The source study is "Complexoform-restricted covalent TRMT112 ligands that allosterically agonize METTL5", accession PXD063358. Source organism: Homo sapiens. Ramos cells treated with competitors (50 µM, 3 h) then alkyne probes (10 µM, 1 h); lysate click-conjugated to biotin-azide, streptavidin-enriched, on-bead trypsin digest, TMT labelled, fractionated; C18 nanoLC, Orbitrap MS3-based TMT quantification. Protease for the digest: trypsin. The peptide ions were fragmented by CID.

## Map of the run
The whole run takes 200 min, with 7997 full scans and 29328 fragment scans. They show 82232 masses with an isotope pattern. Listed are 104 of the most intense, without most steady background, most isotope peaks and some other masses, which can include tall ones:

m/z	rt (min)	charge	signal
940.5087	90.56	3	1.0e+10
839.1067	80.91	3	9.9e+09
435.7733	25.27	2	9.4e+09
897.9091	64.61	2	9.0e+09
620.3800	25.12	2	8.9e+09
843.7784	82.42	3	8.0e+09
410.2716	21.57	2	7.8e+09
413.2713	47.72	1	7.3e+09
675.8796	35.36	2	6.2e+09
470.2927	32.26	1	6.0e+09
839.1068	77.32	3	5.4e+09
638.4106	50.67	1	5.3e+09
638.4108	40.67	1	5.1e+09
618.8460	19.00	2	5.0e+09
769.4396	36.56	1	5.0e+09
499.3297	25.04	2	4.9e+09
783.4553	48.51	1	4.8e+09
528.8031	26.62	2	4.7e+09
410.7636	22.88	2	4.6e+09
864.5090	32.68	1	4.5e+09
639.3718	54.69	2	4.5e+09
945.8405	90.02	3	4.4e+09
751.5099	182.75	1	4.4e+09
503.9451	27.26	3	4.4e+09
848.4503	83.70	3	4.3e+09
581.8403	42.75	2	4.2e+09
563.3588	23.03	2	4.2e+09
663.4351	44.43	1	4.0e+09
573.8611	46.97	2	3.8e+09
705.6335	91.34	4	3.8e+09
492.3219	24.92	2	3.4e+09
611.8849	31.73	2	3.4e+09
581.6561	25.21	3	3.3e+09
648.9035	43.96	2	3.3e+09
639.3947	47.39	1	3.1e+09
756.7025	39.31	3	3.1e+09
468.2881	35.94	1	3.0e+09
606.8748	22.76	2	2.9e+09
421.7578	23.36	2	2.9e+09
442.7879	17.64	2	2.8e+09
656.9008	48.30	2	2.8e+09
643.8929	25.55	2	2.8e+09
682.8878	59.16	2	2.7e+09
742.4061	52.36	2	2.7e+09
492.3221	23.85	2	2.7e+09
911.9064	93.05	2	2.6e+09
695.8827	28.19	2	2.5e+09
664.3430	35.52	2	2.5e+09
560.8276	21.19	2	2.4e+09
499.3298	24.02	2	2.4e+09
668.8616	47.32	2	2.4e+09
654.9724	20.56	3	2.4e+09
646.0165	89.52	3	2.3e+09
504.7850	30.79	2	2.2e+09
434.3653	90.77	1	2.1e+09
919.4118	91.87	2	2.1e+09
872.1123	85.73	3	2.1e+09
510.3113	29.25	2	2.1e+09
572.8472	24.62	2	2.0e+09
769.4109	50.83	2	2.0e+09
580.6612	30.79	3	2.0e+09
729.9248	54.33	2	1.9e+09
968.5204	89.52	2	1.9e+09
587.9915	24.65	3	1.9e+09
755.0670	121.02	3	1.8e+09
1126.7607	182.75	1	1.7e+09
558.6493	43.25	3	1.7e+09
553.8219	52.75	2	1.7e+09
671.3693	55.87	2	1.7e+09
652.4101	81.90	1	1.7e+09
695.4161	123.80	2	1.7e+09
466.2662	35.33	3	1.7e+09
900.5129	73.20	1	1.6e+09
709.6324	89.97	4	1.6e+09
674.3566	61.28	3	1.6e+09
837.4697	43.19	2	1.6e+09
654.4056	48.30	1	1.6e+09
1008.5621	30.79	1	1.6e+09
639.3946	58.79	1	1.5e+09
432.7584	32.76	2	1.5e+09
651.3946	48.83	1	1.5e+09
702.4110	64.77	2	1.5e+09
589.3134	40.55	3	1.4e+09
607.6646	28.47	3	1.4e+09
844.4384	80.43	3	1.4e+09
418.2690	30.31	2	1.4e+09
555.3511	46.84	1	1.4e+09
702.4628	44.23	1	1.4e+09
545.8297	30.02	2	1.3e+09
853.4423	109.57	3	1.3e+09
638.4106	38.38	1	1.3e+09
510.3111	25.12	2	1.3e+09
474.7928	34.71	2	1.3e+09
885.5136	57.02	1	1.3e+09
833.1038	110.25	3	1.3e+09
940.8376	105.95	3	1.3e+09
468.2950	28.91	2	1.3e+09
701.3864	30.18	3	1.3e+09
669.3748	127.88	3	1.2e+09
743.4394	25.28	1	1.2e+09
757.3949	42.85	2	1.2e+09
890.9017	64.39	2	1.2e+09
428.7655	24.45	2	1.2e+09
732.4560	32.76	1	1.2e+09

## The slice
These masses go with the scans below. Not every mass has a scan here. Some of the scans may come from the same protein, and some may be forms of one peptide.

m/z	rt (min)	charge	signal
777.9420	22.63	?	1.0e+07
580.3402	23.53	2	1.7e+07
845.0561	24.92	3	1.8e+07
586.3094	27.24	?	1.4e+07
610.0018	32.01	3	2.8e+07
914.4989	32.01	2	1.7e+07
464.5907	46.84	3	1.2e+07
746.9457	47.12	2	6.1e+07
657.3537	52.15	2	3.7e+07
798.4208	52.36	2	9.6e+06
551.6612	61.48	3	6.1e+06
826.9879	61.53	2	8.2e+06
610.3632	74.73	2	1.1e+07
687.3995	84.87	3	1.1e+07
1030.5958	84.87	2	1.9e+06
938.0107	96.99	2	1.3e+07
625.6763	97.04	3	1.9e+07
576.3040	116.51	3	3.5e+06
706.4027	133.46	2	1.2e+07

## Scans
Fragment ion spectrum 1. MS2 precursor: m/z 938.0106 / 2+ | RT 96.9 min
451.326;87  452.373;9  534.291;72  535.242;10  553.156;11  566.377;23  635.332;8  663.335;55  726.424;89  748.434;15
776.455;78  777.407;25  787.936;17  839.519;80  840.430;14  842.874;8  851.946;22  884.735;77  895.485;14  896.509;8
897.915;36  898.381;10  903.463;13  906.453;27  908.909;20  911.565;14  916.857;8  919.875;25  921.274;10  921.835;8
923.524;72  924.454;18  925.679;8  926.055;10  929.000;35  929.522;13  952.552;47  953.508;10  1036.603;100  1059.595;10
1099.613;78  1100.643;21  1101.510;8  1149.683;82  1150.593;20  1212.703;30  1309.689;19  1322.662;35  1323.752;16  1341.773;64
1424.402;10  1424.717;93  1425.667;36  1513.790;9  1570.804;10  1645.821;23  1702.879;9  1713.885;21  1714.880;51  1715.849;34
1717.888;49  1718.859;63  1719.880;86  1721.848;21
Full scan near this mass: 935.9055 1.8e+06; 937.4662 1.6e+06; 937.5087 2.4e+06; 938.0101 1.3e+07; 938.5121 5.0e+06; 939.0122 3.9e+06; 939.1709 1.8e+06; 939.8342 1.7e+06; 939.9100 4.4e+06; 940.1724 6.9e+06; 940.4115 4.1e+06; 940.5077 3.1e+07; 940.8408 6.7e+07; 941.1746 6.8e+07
Candidate: (+304.21)-GGDEIFLLC(+57.02)DK(+304.21), probability 0.99
Peak labels: 451.33 [y1] | 534.29 [b3] | 635.33 [a4] | 663.34 [b4] | 929.00 [prec-H2O 2+] | 929.52 [prec-NH3 2+] | 952.55 [y5] | 1036.60 [b7] | 1099.61 [y6] | 1149.68 [b8] | 1212.70 [y7] | 1309.69 [b9] | 1323.75 [y8-H2O] | 1341.77 [y8] | 1424.72 [b10] | 1513.79 [y10]

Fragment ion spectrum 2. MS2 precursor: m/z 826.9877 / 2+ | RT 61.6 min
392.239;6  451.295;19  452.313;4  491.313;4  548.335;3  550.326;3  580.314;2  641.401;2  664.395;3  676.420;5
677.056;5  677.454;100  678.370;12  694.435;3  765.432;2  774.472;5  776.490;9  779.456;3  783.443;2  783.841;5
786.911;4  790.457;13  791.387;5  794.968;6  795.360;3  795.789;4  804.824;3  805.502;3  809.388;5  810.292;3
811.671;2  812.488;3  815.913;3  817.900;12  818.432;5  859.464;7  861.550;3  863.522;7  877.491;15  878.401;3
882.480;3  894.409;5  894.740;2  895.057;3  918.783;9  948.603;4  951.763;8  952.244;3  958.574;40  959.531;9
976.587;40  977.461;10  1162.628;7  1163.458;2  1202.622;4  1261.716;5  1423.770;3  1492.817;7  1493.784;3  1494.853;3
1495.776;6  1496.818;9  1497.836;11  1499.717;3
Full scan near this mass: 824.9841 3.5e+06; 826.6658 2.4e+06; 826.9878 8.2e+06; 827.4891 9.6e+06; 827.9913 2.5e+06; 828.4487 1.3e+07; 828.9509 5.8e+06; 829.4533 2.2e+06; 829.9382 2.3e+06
Candidate: (+304.21)-SVGELSVPEK(+304.21), probability 0.95
Peak labels: 392.24 [b1] | 491.31 [b2] | 548.34 [b3] | 776.49 [y4] | 790.46 [b5] | 859.46 [b6-H2O] | 863.52 [y5] | 877.49 [b6] | 958.57 [b7-H2O] | 976.59 [b7] | 1162.63 [y8] | 1202.62 [b9] | 1261.72 [y9]

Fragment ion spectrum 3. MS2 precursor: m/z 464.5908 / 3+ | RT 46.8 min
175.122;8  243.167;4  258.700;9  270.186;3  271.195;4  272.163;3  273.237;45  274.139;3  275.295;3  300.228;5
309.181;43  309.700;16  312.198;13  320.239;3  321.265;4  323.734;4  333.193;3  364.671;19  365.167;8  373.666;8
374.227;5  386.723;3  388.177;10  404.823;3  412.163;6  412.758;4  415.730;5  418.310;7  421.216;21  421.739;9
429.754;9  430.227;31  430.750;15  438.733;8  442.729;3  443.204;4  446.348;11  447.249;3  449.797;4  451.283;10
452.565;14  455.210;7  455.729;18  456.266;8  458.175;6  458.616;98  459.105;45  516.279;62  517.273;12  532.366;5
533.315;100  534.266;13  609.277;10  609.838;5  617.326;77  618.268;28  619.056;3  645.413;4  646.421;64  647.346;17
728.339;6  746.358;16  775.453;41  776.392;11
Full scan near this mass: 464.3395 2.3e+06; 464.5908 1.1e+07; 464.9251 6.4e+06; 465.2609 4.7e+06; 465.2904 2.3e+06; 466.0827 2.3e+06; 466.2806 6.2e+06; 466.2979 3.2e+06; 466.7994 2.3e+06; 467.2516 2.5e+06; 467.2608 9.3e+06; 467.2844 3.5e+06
Candidate: (+304.21)-LDIETGFHR, probability 0.99
Peak labels: 175.12 [y1] | 364.67 [y6-H2O 2+] | 365.17 [y6-NH3 2+] | 418.31 [b1] | 421.22 [y7-H2O 2+] | 430.23 [y7 2+] | 516.28 [y4] | 533.32 [b2] | 617.33 [y5] | 646.42 [b3] | 728.34 [y6-H2O] | 746.36 [y6] | 775.45 [b4]

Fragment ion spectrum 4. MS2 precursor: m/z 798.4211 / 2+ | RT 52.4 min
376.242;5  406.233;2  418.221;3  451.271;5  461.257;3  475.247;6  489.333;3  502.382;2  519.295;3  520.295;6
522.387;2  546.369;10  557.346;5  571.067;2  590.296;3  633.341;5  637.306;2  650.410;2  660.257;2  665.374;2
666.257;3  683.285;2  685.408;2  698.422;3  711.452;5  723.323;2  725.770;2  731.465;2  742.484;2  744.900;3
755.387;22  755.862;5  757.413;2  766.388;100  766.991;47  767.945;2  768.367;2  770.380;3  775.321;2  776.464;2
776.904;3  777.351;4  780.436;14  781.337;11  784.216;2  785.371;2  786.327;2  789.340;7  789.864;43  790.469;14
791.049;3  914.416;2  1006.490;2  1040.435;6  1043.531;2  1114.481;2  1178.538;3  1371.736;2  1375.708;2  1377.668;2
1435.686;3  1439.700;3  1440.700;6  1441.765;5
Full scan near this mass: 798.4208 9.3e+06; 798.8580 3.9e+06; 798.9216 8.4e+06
Candidate: (+304.21)-LAM(+15.99)QLEEQASR, probability 0.90
Peak labels: 461.26 [y4] | 489.33 [b2] | 590.30 [y5] | 1178.54 [y10]

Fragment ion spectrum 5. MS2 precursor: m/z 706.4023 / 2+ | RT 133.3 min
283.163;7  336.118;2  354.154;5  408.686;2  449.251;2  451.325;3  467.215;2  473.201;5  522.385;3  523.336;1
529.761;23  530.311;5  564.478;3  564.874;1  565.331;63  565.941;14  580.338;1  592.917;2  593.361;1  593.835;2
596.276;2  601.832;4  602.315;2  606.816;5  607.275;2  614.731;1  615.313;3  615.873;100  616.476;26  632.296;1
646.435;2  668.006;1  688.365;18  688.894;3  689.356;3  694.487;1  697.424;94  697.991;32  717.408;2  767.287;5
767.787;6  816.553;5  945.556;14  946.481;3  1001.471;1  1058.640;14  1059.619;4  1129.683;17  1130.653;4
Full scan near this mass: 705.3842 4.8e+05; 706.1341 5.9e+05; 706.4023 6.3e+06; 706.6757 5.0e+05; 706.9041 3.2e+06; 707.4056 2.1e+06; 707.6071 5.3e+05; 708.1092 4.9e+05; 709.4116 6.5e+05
Candidate: (+304.21)-LALDVEIATY, probability 0.80
Peak labels: 354.15 [y3] | 449.25 [y4-H2O] | 596.28 [y5] | 945.56 [b6] | 1058.64 [b7] | 1129.68 [b8]

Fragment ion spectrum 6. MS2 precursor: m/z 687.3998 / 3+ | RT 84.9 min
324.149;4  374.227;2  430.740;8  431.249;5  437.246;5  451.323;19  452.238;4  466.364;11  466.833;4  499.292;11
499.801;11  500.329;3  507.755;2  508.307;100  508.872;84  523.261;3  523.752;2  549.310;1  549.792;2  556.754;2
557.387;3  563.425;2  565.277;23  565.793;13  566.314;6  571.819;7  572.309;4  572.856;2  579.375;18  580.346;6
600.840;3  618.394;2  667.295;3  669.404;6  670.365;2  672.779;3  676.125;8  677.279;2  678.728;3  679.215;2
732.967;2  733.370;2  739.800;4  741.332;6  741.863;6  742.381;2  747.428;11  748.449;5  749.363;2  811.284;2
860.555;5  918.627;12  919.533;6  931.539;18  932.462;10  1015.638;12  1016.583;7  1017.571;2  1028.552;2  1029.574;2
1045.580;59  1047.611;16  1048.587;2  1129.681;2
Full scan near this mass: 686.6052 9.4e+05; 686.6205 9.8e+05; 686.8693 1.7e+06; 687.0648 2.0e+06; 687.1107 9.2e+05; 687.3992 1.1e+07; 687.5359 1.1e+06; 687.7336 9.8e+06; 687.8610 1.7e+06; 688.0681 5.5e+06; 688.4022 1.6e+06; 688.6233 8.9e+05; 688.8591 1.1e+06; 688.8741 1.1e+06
Candidate: (+304.21)-AELEIANPPELQK(+304.21), probability 0.99
Peak labels: 437.25 [internal PPEL] | 451.32 [y1] | 499.29 [y6-H2O 2+] | 499.80 [y6-NH3 2+] | 508.31 [y6 2+] | 579.38 [y2] | 600.84 [y8 2+] | 618.39 [b3] | 747.43 [b4] | 931.54 [b6] | 1015.64 [y6] | 1028.55 [b7-NH3] | 1045.58 [b7] | 1129.68 [y7]

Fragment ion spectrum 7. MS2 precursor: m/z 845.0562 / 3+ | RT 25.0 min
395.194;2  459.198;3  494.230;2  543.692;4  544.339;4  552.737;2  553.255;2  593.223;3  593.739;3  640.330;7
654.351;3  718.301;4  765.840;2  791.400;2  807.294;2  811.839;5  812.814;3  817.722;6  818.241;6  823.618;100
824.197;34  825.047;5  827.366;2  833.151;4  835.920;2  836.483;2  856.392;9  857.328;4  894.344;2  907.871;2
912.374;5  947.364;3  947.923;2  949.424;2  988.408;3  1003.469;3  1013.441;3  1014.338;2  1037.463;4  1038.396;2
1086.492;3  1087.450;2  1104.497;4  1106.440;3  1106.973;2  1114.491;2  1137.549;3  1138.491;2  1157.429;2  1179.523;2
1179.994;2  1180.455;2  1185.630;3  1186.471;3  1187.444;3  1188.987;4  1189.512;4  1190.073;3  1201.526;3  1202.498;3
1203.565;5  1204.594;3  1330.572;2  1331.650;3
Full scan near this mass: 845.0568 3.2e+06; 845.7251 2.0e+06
Candidate: (+304.21)-YGDSEFTVQSTTGHC(+57.02)VHM(+15.99)R selected as M+1, probability 0.98
Peak labels: 459.20 [y3] | 640.33 [b3] | 718.30 [y5] | 856.39 [b5] | 912.37 [y7] | 949.42 [y8-CH4SO] | 1003.47 [b6] | 1013.44 [y8] | 1037.46 [b16 2+] | 1086.49 [b7-H2O] | 1104.50 [b7] | 1114.49 [y9] | 1179.52 [b18 2+] | 1201.53 [y10] | 1203.57 [b8] | 1331.65 [b9]

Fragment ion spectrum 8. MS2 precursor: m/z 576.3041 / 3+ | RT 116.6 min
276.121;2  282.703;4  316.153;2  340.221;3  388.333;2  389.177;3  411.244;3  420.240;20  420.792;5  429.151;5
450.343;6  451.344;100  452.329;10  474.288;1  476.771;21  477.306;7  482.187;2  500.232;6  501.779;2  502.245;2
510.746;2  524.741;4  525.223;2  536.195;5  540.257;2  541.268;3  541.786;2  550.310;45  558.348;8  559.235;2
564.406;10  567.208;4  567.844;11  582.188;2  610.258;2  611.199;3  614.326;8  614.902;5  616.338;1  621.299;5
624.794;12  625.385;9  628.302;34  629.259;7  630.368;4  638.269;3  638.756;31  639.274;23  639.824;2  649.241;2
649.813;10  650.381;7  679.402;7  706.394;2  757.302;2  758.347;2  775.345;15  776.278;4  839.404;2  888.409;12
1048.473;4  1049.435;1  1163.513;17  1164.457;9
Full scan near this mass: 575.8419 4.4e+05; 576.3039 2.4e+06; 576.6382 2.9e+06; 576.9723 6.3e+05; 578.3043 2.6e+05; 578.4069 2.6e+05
Candidate: EGEIAQFLC(+57.02)DIK(+304.21), probability 0.99
Peak labels: 282.70 [y2 2+] | 340.22 [y3 2+] | 411.24 [y4-H2O 2+] | 420.24 [y4 2+] | 476.77 [y5 2+] | 500.23 [b5] | 541.79 [y6-NH3 2+] | 550.31 [y6 2+] | 564.41 [y2] | 614.33 [y7 2+] | 628.30 [b6] | 706.39 [y9 2+] | 758.35 [b7-NH3] | 775.35 [b7] | 1048.47 [b9] | 1163.51 [b10]

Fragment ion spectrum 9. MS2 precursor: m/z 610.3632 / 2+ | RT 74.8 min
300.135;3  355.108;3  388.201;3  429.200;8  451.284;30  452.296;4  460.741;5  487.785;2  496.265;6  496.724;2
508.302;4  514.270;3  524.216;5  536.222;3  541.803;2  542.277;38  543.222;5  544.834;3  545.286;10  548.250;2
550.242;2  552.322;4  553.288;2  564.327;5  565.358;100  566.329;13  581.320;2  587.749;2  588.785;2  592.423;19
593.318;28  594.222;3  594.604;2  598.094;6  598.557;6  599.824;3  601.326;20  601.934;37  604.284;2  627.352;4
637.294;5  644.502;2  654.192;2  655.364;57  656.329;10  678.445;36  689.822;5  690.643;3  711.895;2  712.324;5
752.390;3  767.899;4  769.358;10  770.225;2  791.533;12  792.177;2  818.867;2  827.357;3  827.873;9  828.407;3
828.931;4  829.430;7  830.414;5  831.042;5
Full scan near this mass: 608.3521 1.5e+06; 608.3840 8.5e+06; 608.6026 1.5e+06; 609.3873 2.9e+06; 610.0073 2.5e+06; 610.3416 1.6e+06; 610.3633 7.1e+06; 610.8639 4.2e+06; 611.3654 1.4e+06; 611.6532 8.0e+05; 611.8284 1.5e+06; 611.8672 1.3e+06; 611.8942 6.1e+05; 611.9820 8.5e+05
Candidate: DLAELINK(+304.21), probability 0.30
Peak labels: 429.20 [b4] | 487.79 [y6-NH3 2+] | 542.28 [b5] | 565.36 [y2] | 655.36 [b6] | 678.45 [y3] | 752.39 [b7-NH3] | 791.53 [y4]

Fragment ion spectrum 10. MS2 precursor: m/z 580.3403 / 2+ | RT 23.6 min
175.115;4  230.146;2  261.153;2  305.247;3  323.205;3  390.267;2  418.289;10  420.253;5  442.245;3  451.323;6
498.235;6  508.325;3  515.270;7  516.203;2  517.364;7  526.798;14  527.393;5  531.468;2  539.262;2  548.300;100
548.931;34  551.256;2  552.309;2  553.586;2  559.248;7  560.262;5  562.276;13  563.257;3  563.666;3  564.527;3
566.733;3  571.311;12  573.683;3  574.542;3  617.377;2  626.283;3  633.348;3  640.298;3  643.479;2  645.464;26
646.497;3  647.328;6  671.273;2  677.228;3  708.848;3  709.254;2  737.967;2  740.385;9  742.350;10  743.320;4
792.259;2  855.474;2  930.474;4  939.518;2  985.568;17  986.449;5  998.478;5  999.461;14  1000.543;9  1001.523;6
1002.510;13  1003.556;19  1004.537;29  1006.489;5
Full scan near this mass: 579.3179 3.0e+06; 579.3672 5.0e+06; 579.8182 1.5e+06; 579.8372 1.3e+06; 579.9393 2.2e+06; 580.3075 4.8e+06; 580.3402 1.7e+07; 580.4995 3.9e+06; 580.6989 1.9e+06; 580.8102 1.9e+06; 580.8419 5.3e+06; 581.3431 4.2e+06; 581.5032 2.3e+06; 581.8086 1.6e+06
Candidate: (+304.21)-LVQPQDR, probability 0.90
Peak labels: 175.12 [y1] | 418.29 [b1] | 498.24 [y4-NH3] | 515.27 [y4] | 517.36 [b2] | 571.31 [prec-H2O 2+] | 626.28 [y5-NH3] | 985.57 [b6]

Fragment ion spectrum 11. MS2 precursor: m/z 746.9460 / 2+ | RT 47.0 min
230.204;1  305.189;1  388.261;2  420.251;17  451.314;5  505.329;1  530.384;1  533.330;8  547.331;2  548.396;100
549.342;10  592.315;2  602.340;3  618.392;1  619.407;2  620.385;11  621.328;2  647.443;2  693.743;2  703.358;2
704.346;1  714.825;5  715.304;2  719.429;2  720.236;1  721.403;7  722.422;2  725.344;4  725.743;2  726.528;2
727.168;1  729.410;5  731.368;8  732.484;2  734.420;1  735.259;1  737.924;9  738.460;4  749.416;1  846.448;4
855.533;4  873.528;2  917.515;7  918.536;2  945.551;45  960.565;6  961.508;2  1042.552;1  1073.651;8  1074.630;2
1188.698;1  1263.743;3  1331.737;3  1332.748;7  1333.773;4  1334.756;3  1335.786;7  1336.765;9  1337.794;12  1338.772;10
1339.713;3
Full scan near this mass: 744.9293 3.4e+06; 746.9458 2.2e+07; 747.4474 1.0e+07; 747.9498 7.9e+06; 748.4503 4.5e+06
Candidate: (+304.21)-DLSEPVPK(+304.21), probability 0.99
Peak labels: 420.25 [b1] | 451.31 [y1] | 505.33 [a2] | 533.33 [b2] | 602.34 [b3-H2O] | 647.44 [y3] | 721.40 [a4] | 731.37 [b4-H2O] | 737.92 [prec-H2O 2+] | 738.46 [prec-NH3 2+] | 749.42 [b4] | 846.45 [b5] | 855.53 [y5-H2O] | 873.53 [y5] | 917.52 [a6] | 945.55 [b6] | 960.57 [y6] | 1042.55 [b7] | 1073.65 [y7]

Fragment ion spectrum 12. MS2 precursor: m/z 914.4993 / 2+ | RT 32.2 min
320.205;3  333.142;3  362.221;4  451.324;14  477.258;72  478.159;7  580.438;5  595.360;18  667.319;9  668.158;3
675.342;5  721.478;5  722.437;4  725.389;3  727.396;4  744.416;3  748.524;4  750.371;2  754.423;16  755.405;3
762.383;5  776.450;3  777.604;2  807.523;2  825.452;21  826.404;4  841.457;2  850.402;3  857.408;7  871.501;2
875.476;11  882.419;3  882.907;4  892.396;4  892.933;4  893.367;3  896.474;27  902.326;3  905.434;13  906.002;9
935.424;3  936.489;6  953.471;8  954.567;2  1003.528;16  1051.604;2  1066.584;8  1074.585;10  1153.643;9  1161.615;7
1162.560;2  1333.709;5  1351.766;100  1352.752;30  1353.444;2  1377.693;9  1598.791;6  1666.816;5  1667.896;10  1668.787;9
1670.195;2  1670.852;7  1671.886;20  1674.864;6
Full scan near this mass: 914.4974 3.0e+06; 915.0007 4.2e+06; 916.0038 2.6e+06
Candidate: (+304.21)-GDPTSLQASSEK(+304.21), probability 0.99
Peak labels: 451.32 [y1] | 477.26 [b2] | 675.34 [b4] | 725.39 [y11-NH3 2+] | 754.42 [y4] | 762.38 [b5] | 825.45 [y5] | 875.48 [b6] | 906.00 [prec-NH3 2+] | 936.49 [y6-NH3] | 1003.53 [b7] | 1066.58 [y7] | 1074.59 [b8] | 1153.64 [y8] | 1161.62 [b9] | 1333.71 [y10-H2O] | 1351.77 [y10] | 1352.75 [y10 isotope] | 1377.69 [b11]

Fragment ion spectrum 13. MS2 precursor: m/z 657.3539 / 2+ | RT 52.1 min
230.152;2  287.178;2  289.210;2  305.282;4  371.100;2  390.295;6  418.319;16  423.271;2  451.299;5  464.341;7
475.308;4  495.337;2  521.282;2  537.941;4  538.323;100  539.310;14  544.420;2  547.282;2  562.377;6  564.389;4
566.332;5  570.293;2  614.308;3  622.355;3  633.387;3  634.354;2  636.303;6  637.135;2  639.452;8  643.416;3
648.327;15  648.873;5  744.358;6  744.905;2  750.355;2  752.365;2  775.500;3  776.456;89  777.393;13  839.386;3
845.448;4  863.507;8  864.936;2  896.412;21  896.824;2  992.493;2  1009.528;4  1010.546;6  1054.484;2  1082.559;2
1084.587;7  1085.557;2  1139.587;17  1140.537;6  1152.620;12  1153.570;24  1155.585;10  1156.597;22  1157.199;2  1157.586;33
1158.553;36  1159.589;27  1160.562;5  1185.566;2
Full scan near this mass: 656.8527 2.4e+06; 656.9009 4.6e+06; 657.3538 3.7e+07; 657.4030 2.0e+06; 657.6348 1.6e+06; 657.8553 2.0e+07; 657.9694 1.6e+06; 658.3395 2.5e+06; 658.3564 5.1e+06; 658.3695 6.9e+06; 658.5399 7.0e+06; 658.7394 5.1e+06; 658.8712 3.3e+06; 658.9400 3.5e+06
Candidate: (+304.21)-LGSVDSFER, probability 0.99
Peak labels: 390.30 [a1] | 475.31 [b2] | 643.42 [b4-H2O] | 648.33 [prec-H2O 2+] | 752.37 [y6] | 776.46 [b5] | 839.39 [y7] | 845.45 [b6-H2O] | 863.51 [b6] | 896.41 [y8] | 1010.55 [b7] | 1139.59 [b8]

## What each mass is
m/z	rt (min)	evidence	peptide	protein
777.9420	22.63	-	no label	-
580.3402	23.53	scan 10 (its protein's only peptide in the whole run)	(+304.21)-LVQPQDR	C3orf38 (rests on one peptide)
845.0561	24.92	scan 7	(+304.21)-YGDSEFTVQSTTGHC(+57.02)VHM(+15.99)R selected as M+1	HNRNPF
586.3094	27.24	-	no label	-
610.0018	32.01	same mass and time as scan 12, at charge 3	(+304.21)-GDPTSLQASSEK(+304.21)	MEF2B
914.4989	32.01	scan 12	(+304.21)-GDPTSLQASSEK(+304.21)	MEF2B
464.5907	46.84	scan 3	(+304.21)-LDIETGFHR	SUGT1
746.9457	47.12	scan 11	(+304.21)-DLSEPVPK(+304.21)	BACH2
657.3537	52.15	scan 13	(+304.21)-LGSVDSFER	TBC1D4
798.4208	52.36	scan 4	(+304.21)-LAM(+15.99)QLEEQASR	KIF2C
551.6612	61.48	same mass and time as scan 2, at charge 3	(+304.21)-SVGELSVPEK(+304.21)	EDRF1
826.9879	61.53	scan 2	(+304.21)-SVGELSVPEK(+304.21)	EDRF1
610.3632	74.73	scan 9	DLAELINK(+304.21) (only a guess)	PTK2B, if the peptide is right
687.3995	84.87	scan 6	(+304.21)-AELEIANPPELQK(+304.21)	KDM3A
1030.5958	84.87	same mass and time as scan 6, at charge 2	(+304.21)-AELEIANPPELQK(+304.21)	KDM3A
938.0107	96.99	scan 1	(+304.21)-GGDEIFLLC(+57.02)DK(+304.21)	REL (or a close relative)
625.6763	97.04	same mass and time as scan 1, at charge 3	(+304.21)-GGDEIFLLC(+57.02)DK(+304.21)	REL (or a close relative)
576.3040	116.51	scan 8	EGEIAQFLC(+57.02)DIK(+304.21)	AIP
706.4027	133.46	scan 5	(+304.21)-LALDVEIATY (uncertain)	KRT2 (or a close relative), a contaminant, if the peptide is right